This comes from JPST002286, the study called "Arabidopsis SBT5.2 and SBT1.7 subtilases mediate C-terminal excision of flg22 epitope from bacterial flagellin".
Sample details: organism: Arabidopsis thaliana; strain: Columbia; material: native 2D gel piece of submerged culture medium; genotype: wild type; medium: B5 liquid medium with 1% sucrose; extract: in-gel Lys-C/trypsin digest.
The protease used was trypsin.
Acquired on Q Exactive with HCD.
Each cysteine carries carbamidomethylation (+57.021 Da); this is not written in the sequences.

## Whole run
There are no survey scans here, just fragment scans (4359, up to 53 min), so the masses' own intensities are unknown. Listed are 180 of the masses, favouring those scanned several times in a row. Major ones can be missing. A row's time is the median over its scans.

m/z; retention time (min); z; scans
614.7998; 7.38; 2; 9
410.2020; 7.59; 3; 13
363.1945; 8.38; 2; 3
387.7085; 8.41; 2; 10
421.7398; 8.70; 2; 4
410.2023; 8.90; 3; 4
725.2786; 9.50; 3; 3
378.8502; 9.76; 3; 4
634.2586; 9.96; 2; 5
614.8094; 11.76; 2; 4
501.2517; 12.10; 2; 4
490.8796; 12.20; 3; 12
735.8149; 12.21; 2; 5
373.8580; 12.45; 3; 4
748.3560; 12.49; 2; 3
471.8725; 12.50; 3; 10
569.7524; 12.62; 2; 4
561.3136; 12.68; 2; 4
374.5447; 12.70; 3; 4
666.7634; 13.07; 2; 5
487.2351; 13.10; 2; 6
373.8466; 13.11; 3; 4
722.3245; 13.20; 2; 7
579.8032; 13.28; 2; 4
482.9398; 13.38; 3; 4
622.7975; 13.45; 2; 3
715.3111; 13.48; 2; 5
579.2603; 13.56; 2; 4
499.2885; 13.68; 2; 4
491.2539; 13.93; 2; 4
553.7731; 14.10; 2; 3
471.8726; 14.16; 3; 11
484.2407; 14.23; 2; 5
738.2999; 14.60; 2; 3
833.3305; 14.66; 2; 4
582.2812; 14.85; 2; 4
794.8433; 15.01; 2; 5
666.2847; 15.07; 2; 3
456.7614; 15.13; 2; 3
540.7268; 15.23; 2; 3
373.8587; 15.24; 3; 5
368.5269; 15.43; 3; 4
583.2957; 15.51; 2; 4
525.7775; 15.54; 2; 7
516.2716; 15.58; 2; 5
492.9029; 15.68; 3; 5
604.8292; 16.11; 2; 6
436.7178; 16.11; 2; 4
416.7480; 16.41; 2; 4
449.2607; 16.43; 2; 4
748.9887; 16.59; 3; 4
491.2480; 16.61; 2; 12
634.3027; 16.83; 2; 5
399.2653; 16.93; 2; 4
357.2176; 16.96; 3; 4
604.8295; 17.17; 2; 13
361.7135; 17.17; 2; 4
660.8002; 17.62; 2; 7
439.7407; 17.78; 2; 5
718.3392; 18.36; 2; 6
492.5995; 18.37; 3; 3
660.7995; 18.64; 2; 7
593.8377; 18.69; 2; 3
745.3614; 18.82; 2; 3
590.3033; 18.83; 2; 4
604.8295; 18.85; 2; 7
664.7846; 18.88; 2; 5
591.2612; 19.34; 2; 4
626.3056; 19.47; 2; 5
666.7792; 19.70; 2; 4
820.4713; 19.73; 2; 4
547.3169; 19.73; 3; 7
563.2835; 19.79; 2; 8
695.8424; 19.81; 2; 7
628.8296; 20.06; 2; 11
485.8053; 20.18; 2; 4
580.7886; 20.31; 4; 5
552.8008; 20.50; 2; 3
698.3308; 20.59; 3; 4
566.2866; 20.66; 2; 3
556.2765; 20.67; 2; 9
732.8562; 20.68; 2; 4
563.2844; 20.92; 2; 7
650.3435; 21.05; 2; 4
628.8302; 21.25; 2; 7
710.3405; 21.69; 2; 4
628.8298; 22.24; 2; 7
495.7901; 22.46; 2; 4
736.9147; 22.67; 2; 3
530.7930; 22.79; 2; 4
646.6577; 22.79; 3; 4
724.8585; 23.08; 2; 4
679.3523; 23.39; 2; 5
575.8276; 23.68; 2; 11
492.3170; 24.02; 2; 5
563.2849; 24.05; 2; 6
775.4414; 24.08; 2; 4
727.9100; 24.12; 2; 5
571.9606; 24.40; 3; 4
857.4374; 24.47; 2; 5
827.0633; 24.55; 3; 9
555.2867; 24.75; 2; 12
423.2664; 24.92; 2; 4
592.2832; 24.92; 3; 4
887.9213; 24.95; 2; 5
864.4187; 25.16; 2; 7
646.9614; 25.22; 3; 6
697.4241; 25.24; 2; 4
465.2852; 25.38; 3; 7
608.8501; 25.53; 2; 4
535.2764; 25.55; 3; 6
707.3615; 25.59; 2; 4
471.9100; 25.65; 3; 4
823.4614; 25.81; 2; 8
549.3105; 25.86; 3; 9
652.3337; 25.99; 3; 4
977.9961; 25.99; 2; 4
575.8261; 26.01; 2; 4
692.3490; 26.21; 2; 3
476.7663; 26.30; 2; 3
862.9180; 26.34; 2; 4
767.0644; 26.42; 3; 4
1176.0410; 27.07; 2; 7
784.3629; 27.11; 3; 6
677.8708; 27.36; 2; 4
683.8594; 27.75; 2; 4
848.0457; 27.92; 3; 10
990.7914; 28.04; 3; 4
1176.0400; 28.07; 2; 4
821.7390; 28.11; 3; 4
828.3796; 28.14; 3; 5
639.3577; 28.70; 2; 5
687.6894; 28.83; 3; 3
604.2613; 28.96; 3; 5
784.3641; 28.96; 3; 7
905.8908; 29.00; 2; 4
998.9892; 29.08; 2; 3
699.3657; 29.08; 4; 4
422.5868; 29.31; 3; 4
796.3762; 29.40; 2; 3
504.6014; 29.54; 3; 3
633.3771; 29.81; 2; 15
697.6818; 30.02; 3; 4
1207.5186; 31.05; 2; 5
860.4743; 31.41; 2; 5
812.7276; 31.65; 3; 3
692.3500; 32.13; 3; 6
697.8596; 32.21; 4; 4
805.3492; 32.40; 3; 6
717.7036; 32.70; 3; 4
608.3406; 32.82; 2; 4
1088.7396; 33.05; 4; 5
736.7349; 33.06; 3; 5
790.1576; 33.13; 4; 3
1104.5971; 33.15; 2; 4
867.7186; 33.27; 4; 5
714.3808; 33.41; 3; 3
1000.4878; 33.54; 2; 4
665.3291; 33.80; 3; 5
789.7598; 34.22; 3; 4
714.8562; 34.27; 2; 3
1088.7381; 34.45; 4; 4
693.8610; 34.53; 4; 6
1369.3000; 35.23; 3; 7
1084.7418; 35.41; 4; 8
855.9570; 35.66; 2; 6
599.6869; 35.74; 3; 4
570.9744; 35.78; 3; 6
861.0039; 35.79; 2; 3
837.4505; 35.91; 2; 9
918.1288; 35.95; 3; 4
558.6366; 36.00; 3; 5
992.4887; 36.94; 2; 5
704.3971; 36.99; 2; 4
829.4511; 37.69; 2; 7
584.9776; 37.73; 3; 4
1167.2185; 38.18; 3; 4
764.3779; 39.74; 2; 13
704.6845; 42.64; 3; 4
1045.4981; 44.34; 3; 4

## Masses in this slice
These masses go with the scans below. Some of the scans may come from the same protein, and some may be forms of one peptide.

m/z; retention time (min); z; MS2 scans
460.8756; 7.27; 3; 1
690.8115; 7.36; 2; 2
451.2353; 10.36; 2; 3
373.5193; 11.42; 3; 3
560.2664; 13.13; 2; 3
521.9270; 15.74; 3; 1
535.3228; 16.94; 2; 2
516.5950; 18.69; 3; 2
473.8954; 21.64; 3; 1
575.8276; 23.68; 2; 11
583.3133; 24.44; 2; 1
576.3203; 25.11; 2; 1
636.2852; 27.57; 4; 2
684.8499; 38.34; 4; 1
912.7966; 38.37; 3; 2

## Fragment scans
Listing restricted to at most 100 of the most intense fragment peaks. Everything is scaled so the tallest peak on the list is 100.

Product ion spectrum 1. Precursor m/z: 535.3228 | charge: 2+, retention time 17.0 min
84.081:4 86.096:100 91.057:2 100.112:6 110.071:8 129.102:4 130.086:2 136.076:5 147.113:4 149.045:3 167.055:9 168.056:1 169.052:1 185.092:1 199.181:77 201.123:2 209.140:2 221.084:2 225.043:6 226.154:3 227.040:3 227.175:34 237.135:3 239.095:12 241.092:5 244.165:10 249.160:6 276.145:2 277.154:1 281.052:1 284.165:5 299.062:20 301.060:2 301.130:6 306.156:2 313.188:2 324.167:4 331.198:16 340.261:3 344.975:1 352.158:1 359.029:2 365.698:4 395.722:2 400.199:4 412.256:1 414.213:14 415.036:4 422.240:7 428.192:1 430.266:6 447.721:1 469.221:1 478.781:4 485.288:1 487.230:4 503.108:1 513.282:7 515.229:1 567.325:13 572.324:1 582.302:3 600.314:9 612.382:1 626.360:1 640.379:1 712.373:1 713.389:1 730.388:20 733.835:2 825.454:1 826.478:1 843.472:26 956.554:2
What each peak is:
86.096: L/I immonium
199.181: a2
227.175: b2
843.472: y7
730.388: y6
331.198: y3
414.213: int. LYH
567.325: y5
244.165: y2
110.071: H immonium
513.282: int. LYHV
422.240: y7^2
430.266: y4
301.130: int. YH
249.160: int. LY-CO
136.076: Y immonium
284.165: y5^2
324.167: int. HVS
84.081: K-NH3 immonium
478.781: y8^2
129.102: y1-H2O
400.199: int. YHV
365.698: y6^2
487.230: int. YHVS
147.113: y1
340.261: b3
237.135: int. HV
226.154: y2-H2O
130.086: y1-NH3
956.554: y8
306.156: int. HVS-H2O
209.140: int. HV-CO
313.188: y3-H2O
412.256: y4-H2O
712.373: y6-H2O
185.092: int. SP
612.382: a5
826.478: b7
825.454: y7-H2O
640.379: b5
277.154: int. LY
Possible identities:
1) LILYHVSPK, probability 0.99
Source protein: Fasciclin-like arabinogalactan protein 13 (FLA13, Q9FFH6, Arabidopsis thaliana) (or a close relative)

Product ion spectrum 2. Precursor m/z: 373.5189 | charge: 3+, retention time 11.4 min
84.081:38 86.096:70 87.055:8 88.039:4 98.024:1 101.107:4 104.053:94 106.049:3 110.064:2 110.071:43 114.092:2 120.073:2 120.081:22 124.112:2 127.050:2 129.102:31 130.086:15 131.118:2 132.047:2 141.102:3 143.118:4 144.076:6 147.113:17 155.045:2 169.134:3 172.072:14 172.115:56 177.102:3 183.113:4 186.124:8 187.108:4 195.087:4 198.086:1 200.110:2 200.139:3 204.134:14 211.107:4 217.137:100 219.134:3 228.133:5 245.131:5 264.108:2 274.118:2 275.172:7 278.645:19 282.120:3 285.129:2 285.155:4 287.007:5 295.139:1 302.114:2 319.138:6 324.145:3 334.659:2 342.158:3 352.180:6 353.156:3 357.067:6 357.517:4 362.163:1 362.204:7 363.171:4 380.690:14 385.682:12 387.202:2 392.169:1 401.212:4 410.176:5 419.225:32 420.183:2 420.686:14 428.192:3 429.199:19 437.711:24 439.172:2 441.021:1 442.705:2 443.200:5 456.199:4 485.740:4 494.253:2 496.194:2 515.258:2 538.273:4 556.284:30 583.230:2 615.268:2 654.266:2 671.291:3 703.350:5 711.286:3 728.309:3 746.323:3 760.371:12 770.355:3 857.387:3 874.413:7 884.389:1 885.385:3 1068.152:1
What each peak is:
217.137: a2
104.053: M immonium
86.096: L/I immonium
110.071: H immonium
84.081: K-NH3 immonium
419.225: y5
129.102: y1-H2O
556.284: y6
437.711: y9^2
120.081: F immonium
278.645: y6^2
429.199: y9-NH3^2
147.113: y1
130.086: y1-NH3
172.072: int. NG
380.690: y8^2
204.134: y2
760.371: y8
87.055: N immonium
186.124: y2-H2O
275.172: y3
874.413: y9
362.204: y4
319.138: int. NGF
144.076: int. NG-CO
352.180: y7^2
245.131: b2
228.133: int. IN
703.350: y7
187.108: y2-NH3
538.273: y6-H2O
195.087: int. HG
401.212: y5-H2O
101.107: K immonium
456.199: int. NGFH
485.740: y10-NH3^2
285.155: int. ING
282.120: int. HGS
353.156: int. HGSA
857.387: y9-NH3
342.158: int. GFH
200.139: int. IN-CO
494.253: y10^2
264.108: int. HGS-H2O
Possible identities:
1) MINGFHGSAGK, probability 0.99
Source protein: Jacalin-related lectin 9 (JAL9, F4IB95, Arabidopsis thaliana)

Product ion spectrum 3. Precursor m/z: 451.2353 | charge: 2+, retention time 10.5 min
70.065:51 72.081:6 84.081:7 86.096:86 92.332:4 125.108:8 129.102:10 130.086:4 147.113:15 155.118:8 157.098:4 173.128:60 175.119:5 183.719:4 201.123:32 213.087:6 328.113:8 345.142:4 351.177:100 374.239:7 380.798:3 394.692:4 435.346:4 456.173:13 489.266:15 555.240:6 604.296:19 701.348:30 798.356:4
What each peak is:
351.177: y6^2
86.096: L/I immonium
173.128: a2
70.065: P immonium
201.123: b2
701.348: y6
604.296: y5
489.266: y4
147.113: y1
456.173: int. PDDQ
129.102: y1-H2O
328.113: int. PDD
374.239: y3
84.081: K-NH3 immonium
555.240: int. PDDQV
213.087: int. PD
72.081: V immonium
130.086: y1-NH3
394.692: y7^2
Possible identities:
1) LSPDDQVK, probability 0.99
Source protein: Fasciclin-like arabinogalactan protein 13 (FLA13, Q9FFH6, Arabidopsis thaliana) (or a close relative)

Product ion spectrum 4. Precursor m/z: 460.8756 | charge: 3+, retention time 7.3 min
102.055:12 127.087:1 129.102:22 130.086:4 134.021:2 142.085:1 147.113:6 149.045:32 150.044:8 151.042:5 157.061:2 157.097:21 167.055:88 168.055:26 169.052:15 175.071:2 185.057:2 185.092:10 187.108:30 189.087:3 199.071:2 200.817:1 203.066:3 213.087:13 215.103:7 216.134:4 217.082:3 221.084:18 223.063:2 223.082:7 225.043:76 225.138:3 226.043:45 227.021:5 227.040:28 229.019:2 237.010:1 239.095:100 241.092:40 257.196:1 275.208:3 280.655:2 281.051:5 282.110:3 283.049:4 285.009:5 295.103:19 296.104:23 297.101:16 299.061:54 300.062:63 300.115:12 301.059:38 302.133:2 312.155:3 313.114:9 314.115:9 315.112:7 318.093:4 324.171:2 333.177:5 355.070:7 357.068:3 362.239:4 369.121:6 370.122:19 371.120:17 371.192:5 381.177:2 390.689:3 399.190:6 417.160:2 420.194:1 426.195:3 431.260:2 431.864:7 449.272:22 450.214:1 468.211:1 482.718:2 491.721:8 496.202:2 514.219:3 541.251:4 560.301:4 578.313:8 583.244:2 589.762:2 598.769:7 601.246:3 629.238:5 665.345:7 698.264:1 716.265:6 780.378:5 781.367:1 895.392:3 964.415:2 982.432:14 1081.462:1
What each peak is:
129.102: y1-H2O
449.272: y4
157.097: a2
982.432: y9
102.055: E immonium
300.115: b3
185.092: b2
491.721: y9^2
578.313: y5
431.864: y12^3
665.345: y6
598.769: y11^2
399.190: b4
147.113: y1
716.265: b7
333.177: y6^2
780.378: y7
371.192: a4
541.251: y10^2
560.301: y5-H2O
130.086: y1-NH3
362.239: y3
216.134: y4-H2O^2
601.246: b6
895.392: y8
275.208: y2
390.689: y7^2
225.138: y4^2
282.110: b3-H2O
583.244: b6-H2O
964.415: y9-H2O
280.655: y5-H2O^2
482.718: y9-H2O^2
589.762: y11-H2O^2
324.171: y6-H2O^2
381.177: b4-H2O
431.260: y4-H2O
468.211: b5-H2O
698.264: b7-H2O
257.196: y2-H2O
Possible identities:
1) SPDVSDDSESSKK, probability 0.99
Source protein: Fasciclin-like arabinogalactan protein 13 (FLA13, Q9FFH6, Arabidopsis thaliana)

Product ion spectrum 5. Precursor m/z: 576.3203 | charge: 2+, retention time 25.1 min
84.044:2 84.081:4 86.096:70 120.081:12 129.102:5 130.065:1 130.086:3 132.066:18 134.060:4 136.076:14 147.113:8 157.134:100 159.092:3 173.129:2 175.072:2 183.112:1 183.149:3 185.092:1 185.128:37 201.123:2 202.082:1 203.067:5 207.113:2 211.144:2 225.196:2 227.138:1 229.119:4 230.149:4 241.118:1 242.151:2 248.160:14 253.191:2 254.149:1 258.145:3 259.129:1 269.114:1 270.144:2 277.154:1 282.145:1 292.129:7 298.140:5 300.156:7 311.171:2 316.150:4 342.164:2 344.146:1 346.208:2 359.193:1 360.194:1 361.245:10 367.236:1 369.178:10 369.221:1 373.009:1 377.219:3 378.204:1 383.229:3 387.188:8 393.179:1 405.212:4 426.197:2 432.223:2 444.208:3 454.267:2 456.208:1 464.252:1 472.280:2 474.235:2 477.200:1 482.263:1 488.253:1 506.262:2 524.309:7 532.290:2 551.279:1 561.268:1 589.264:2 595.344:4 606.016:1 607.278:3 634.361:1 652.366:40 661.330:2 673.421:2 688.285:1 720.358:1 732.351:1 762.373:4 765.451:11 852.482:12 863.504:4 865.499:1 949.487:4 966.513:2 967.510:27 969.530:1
What each peak is:
157.134: a2
86.096: L/I immonium
652.366: y6
185.128: b2
967.510: y9
136.076: Y immonium
248.160: y2
852.482: y8
765.451: y7
361.245: y3
369.178: b4-H2O
147.113: y1
387.188: b4
292.129: int. GAY
300.156: b3
524.309: y4
203.067: int. N[+0.9840]S
298.140: int. LN[+0.9840]S-H2O
129.102: y1-H2O
595.344: y5
229.119: int. LN[+0.9840]
405.212: int. IGAY
316.150: int. LN[+0.9840]S
84.081: K-NH3 immonium
230.149: y2-H2O
130.086: y1-NH3
258.145: int. SIG
383.229: y7^2
201.123: int. SI
532.290: y10-NH3^2
242.151: int. IGA
175.072: int. N[+0.9840]S-CO
173.129: int. SI-CO
482.263: b5-H2O
634.361: y6-H2O
378.204: int. YLT
183.112: int. SI-H2O
360.194: int. YLT-H2O
277.154: int. YL
359.193: a4
282.145: b3-H2O
Possible identities:
1) ALN[+0.9840]SIGAYLTK, probability 0.99
Source protein: Jacalin-related lectin 9 (JAL9, F4IB95, Arabidopsis thaliana)

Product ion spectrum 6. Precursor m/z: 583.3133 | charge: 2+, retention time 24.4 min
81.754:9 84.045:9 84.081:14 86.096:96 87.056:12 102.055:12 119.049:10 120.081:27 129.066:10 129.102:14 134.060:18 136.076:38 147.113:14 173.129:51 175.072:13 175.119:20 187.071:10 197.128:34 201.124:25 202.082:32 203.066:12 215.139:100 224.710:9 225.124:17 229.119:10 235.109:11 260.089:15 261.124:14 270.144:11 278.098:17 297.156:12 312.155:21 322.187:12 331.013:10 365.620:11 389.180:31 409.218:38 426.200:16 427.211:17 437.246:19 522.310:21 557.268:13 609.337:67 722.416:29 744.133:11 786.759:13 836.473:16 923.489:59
What each peak is:
215.139: a2
86.096: L/I immonium
609.337: y5
923.489: y8
173.129: int. IS-CO
409.218: y3
202.082: int. SN
722.416: y6
120.081: F immonium
201.124: int. IS
312.155: b3-H2O
522.310: y4
175.119: y1
225.124: b2-H2O
836.473: y7
426.200: b4-H2O
102.055: a1
87.056: N immonium
322.187: y2
235.109: int. SF
84.045: E-H2O immonium
Possible identities:
1) EISNLSISFR, probability 0.99
Source protein: pectinesterase (At3g47670, A0A384KIQ2, Arabidopsis thaliana)

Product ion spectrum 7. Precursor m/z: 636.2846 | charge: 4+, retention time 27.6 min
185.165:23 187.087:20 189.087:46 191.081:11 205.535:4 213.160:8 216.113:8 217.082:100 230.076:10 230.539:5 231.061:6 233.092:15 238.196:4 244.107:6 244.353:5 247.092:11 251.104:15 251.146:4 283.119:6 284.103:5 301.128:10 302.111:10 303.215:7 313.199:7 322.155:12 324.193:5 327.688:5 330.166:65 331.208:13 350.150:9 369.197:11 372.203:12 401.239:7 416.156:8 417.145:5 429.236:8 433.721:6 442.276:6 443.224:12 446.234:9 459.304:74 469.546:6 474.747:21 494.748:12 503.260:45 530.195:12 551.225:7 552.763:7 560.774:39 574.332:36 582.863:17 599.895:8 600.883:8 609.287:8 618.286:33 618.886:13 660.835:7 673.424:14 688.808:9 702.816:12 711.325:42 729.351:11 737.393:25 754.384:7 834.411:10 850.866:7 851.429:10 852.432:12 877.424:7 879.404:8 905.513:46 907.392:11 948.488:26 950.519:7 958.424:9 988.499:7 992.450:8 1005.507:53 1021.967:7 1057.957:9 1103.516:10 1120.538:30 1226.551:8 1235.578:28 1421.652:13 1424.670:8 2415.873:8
What each peak is:
217.082: b2
459.304: y4
330.166: b3
1005.507: y9
189.087: a2
503.260: y9^2
711.325: y12^2
560.774: y10^2
574.332: y5
618.286: y11^2
1120.538: y10
1235.578: y11
948.488: y8
737.393: y6
185.165: int. LV-CO
474.747: y8^2
1421.652: y12
322.155: int. YW-CO
702.816: y12-NH3^2
494.748: y9-NH3^2
729.351: b7
369.197: y6^2
907.392: y16^2
834.411: y7-NH3
230.076: int. GGD
302.111: int. WD
1103.516: y10-NH3
301.128: int. GGW
851.429: y7
350.150: int. YW
958.424: b10
216.113: int. GW-CO
416.156: int. WGGD
429.236: b4
609.287: y11-H2O^2
213.160: int. LV
313.199: int. GVR
401.239: a4
303.215: y2
231.061: int. DD
244.107: int. GW
442.276: y4-NH3
Possible identities:
1) SELVGGWGGDYWDDGPNYDGVRK, probability 0.99
Source protein: Jacalin-related lectin 9 (JAL9, F4IB95, Arabidopsis thaliana)

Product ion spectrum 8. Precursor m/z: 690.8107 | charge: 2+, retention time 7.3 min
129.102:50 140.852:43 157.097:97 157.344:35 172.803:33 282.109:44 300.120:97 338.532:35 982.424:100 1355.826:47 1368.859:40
What each peak is:
982.424: y9
300.120: b3
157.097: a2
129.102: y1-H2O
282.109: b3-H2O
Possible identities:
1) SPDVSDDSESSKK, probability 0.60
Source protein: Fasciclin-like arabinogalactan protein 13 (FLA13, Q9FFH6, Arabidopsis thaliana), if the peptide is right

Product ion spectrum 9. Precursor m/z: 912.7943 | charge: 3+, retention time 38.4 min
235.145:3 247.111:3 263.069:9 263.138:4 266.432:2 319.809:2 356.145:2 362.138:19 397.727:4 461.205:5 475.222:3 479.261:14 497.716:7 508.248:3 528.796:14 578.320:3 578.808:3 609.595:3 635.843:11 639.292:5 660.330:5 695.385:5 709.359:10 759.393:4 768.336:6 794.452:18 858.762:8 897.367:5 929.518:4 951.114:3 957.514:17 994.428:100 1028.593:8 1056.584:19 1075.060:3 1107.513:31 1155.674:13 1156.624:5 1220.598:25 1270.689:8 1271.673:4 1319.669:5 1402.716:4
What each peak is:
994.428: y8
1107.513: y9
1220.598: y10
1056.584: b9
362.138: int. VDM[+15.9949]
794.452: b7
957.514: b8
479.261: b8^2
528.796: b9^2
635.843: b11^2
709.359: b12^2
263.069: int. DM[+15.9949]
1270.689: b11
1028.593: a9
497.716: y8^2
768.336: y6
897.367: y7
1319.669: y11
461.205: int. VVDM[+15.9949]
660.330: y11^2
695.385: b6
639.292: y5
263.138: int. VY
929.518: a8
397.727: b7^2
475.222: int. DM[+15.9949]VL
508.248: y4
247.111: int. M[+15.9949]V
235.145: int. VY-CO
356.145: int. PEE
Possible identities:
1) QERPLAVYVVDM[+15.9949]VLLPEEMFGER, probability 0.99
Source protein: Fasciclin-like arabinogalactan protein 13 (FLA13, Q9FFH6, Arabidopsis thaliana)

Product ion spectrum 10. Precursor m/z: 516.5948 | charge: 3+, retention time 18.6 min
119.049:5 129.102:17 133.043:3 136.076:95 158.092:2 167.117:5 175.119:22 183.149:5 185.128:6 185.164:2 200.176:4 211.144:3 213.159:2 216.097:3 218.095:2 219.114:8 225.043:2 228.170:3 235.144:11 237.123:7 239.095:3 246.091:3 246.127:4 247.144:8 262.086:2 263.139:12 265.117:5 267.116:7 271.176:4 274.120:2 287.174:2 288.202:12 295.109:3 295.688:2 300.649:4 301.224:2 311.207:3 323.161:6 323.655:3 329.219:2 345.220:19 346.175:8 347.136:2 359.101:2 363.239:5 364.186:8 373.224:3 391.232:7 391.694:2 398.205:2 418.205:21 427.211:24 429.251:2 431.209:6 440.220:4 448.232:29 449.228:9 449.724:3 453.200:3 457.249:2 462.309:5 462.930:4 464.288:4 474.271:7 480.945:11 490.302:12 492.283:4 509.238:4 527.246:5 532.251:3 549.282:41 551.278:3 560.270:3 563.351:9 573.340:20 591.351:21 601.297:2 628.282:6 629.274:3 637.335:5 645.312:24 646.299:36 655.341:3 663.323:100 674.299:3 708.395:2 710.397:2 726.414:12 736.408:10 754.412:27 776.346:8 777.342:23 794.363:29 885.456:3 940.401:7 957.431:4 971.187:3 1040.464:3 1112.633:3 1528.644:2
What each peak is:
663.323: y5
136.076: Y immonium
549.282: y4
646.299: y5-NH3
794.363: y6
448.232: y3
754.412: b6
645.312: y5-H2O
777.342: y6-NH3
175.119: y1
591.351: b5
573.340: b5-H2O
726.414: a6
263.139: int. VY
490.302: b4
288.202: y2
235.144: int. VY-CO
736.408: b6-H2O
563.351: a5
776.346: y6-H2O
364.186: int. YVT
346.175: int. YVT-H2O
391.232: b3
237.123: int. TY-CO
940.401: y7-NH3
267.116: int. YM-CO
323.161: y5-H2O^2
431.209: y3-NH3
462.309: a4
265.117: int. TY
363.239: a3
527.246: int. YVTY
957.431: y7
271.176: y2-NH3
246.127: int. CI-CO
200.176: a2
373.224: b3-H2O
211.144: b2-NH3
1040.464: y8-H2O
323.655: y5-NH3^2
216.097: int. NT
246.091: int. MN
133.043: C(cam) immonium
228.170: b2
295.109: int. YM
532.251: y4-NH3
885.456: b7
274.120: int. CI
347.136: int. MNT
158.092: y1-NH3
262.086: int. TC
218.095: int. MN-CO
287.174: b5-H2O^2
Possible identities:
1) KVYVTYMNTCIR, probability 0.99
Source protein: Jacalin-related lectin 9 (JAL9, F4IB95, Arabidopsis thaliana)

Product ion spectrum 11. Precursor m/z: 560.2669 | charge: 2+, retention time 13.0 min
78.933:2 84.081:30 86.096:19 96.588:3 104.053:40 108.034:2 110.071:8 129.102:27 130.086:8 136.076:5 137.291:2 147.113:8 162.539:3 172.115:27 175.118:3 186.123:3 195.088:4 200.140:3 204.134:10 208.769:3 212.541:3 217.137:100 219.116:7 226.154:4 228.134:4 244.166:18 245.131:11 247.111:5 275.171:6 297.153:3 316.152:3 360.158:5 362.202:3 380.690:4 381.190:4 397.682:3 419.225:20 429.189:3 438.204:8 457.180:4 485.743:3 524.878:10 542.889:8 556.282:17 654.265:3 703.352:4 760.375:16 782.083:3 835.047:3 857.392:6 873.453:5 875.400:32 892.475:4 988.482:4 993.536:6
Compared with scan 2, this peptide measures about 0.98 Da heavier. Recurring here: scan 2's y2, y3, y4, y5, y6, y7, y8 and y8^2. Shifted by that mass, divided by the ion's charge: that scan's y9 to 875.400, y9^2 to 438.204.
What each peak is:
217.137: a2
104.053: M immonium
875.400: y9
84.081: K-NH3 immonium
129.102: y1-H2O
419.225: y5
86.096: L/I immonium
556.282: y6
760.375: y8
245.131: b2
204.134: y2
438.204: y9^2
147.113: y1
130.086: y1-NH3
110.071: H immonium
857.392: y9-H2O
275.171: y3
360.158: b3
457.180: int. N[+0.9840]GFH
380.690: y8^2
988.482: y10
703.352: y7
195.088: int. HG
186.123: y2-H2O
362.202: y4
429.189: int. FHGS
485.743: y10-H2O^2
Possible identities:
1) MIN[+0.9840]GFHGSAGK, probability 0.99
Source protein: Jacalin-related lectin 9 (JAL9, F4IB95, Arabidopsis thaliana)

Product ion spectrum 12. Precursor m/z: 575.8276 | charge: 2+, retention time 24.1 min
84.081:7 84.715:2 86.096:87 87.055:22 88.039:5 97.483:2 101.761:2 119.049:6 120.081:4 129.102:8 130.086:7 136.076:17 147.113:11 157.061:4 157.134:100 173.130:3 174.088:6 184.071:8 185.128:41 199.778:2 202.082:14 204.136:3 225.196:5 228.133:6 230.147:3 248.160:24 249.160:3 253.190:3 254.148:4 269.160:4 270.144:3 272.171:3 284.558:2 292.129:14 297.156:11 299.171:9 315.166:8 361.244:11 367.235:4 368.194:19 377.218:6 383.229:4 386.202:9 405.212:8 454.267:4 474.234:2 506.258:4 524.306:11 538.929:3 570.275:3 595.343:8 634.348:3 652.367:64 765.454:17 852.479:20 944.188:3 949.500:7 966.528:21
Relative to scan 5, this peptide measures about 0.99 Da lighter. Recurring here: that scan's y2, y3, y4, y5, y6, y7, y7^2 and y8. Moved by the same mass: scan 5's b3 to 299.171, b4 to 386.202, y9 to 966.528.
What each peak is:
157.134: a2
86.096: L/I immonium
652.367: y6
185.128: b2
248.160: y2
87.055: N immonium
966.528: y9
852.479: y8
368.194: b4-H2O
136.076: Y immonium
765.454: y7
292.129: int. GAY
202.082: int. NS
147.113: y1
297.156: int. LNS-H2O
524.306: y4
361.244: y3
299.171: b3
386.202: b4
184.071: int. NS-H2O
595.343: y5
315.166: int. LNS
405.212: int. IGAY
129.102: y1-H2O
130.086: y1-NH3
84.081: K-NH3 immonium
949.500: y9-NH3
174.088: int. NS-CO
228.133: int. LN
383.229: y7^2
634.348: y6-H2O
230.147: y2-H2O
Possible identities:
1) ALNSIGAYLTK, probability 0.99
Source protein: Jacalin-related lectin 9 (JAL9, F4IB95, Arabidopsis thaliana)

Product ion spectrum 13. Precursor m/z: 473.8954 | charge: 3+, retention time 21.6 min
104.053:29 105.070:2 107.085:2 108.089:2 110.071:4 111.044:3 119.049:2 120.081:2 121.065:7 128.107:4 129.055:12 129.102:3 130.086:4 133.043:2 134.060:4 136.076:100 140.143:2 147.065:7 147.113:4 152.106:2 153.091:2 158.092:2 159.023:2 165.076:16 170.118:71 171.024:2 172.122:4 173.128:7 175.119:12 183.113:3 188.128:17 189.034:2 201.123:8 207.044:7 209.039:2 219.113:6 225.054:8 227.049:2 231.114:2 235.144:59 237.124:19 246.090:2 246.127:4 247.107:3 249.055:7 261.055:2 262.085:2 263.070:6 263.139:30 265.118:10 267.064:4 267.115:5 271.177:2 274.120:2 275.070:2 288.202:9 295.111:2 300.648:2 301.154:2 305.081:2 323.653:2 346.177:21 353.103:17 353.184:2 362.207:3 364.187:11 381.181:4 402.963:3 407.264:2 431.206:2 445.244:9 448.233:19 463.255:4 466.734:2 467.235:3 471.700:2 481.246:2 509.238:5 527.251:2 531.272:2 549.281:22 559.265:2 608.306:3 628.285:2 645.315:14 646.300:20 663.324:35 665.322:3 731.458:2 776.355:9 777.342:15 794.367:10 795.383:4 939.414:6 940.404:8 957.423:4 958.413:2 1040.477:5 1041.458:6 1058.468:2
Against scan 10, the neutral mass is about 128.10 Da lighter. Recurring here: scan 10's y1, y2, y3, y4, y5, y6 and y7. Moved by the same mass: scan 10's b3 to 263.139 (b2 here), b4 to 362.207 (b3 here), b5 to 463.255 (b4 here).
What each peak is:
136.076: Y immonium
235.144: a2
663.324: y5
263.139: b2
104.053: M immonium
549.281: y4
346.177: int. YVT-H2O
646.300: y5-NH3
448.233: y3
237.124: int. TY-CO
777.342: y6-NH3
645.315: y5-H2O
175.119: y1
364.187: int. YVT
794.367: y6
265.118: int. TY
288.202: y2
776.355: y6-H2O
445.244: b4-H2O
940.404: y7-NH3
201.123: int. VT
173.128: int. VT-CO
1041.458: y8-NH3
939.414: y7-H2O
267.115: int. YM-CO
246.127: int. CI-CO
957.423: y7
463.255: b4
362.207: b3
183.113: int. VT-H2O
247.107: int. TY-H2O
608.306: b5-H2O
133.043: C(cam) immonium
1058.468: y8
262.085: int. TC
323.653: y5-NH3^2
158.092: y1-NH3
431.206: y3-NH3
274.120: int. CI
295.111: int. YM
531.272: y4-H2O
271.177: y2-NH3
246.090: int. MN
527.251: int. YVTY
Possible identities:
1) VYVTYMNTCIR, probability 0.99
Source protein: Jacalin-related lectin 9 (JAL9, F4IB95, Arabidopsis thaliana)

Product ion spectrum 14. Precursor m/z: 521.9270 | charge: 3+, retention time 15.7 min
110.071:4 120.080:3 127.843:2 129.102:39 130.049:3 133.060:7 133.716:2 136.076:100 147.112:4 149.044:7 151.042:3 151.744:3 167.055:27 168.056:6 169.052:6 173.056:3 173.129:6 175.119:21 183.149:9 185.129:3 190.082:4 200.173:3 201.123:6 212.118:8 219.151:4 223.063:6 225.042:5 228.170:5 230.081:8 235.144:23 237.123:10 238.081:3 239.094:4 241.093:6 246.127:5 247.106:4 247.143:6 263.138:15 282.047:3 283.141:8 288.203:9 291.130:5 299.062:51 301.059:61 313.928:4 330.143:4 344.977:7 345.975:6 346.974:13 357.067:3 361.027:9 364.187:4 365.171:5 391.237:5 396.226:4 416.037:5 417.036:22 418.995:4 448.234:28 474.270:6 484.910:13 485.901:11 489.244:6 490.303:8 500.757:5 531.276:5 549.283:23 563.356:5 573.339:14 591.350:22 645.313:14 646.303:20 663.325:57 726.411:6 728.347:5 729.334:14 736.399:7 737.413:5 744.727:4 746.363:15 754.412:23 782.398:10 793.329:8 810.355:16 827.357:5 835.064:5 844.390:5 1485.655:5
Compared with scan 10, this peptide measures about 16.00 Da heavier. Recurring here: scan 10's b4, b5, b6, y1, y2, y3, y4 and y5. Moved by the same mass: that scan's y6 to 810.355.
What each peak is:
136.076: Y immonium
663.325: y5
448.234: y3
549.283: y4
754.412: b6
591.350: b5
175.119: y1
646.303: y5-NH3
810.355: y6
746.363: y6-CH4SO
573.339: b5-H2O
645.313: y5-H2O
288.203: y2
793.329: y6-NH3
490.303: b4
736.399: b6-H2O
563.356: a5
228.170: b2
391.237: b3
531.276: y4-H2O
364.187: int. YVT
200.173: a2
Possible identities:
1) KVYVTYM[+15.9949]NTCIR, probability 0.99
Source protein: Jacalin-related lectin 9 (JAL9, F4IB95, Arabidopsis thaliana)

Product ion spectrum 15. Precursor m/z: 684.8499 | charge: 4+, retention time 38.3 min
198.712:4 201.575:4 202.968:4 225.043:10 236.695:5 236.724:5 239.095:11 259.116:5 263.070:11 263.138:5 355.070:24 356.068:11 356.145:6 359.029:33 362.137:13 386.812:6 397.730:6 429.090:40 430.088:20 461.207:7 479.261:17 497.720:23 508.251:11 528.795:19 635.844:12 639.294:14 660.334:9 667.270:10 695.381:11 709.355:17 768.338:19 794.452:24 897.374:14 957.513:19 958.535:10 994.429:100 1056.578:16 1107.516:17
The same neutral mass as scan 9, at another charge and at about the same time. Recurring here: that scan's y4, y5, y6, y7, y8, y8^2, y9 and y11^2.
What each peak is:
994.429: y8
794.452: b7
497.720: y8^2
957.513: b8
768.338: y6
528.795: b9^2
709.355: b12^2
1107.516: y9
479.261: b8^2
1056.578: b9
897.374: y7
639.294: y5
362.137: int. VDM[+15.9949]
635.844: b11^2
695.381: b6
263.070: int. DM[+15.9949]
508.251: y4
660.334: y11^2
461.207: int. VVDM[+15.9949]
397.730: b7^2
356.145: int. PEE
263.138: int. VY
Possible identities:
1) QERPLAVYVVDM[+15.9949]VLLPEEMFGER, probability 0.99
Source protein: Fasciclin-like arabinogalactan protein 13 (FLA13, Q9FFH6, Arabidopsis thaliana)

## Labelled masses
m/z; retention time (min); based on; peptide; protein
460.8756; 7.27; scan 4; SPDVSDDSESSKK; FLA13
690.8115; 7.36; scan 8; SPDVSDDSESSKK (uncertain); FLA13, if the peptide is right
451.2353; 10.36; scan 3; LSPDDQVK; FLA13 (or a close relative)
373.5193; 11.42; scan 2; MINGFHGSAGK; JAL9
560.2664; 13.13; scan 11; MIN[+0.9840]GFHGSAGK; JAL9
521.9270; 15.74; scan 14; KVYVTYM[+15.9949]NTCIR; JAL9
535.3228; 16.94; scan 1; LILYHVSPK; FLA13 (or a close relative)
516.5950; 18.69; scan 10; KVYVTYMNTCIR; JAL9
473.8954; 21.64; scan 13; VYVTYMNTCIR; JAL9
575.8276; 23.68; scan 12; ALNSIGAYLTK; JAL9
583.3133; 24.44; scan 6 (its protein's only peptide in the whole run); EISNLSISFR; pectinesterase (A0A384KIQ2) (rests on one peptide)
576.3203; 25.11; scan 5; ALN[+0.9840]SIGAYLTK; JAL9
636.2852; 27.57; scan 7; SELVGGWGGDYWDDGPNYDGVRK; JAL9
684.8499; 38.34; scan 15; QERPLAVYVVDM[+15.9949]VLLPEEMFGER; FLA13
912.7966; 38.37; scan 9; QERPLAVYVVDM[+15.9949]VLLPEEMFGER; FLA13

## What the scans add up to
- Scans 1, 3, 4, 9 and 15: 4 peptides of Fasciclin-like arabinogalactan protein 13 (FLA13, Q9FFH6, Arabidopsis thaliana). These scans cover residues 95-111, 166-188 and 201-213 of its 247 residues. 2 of the peptides could also come from a close relative. Scan 8 may belong here too.
- Scans 2, 5, 7, 10, 11, 12, 13 and 14: 5 peptides of Jacalin-related lectin 9 (JAL9, F4IB95, Arabidopsis thaliana). These scans cover residues 144-165 and 171-204 of its 314 residues.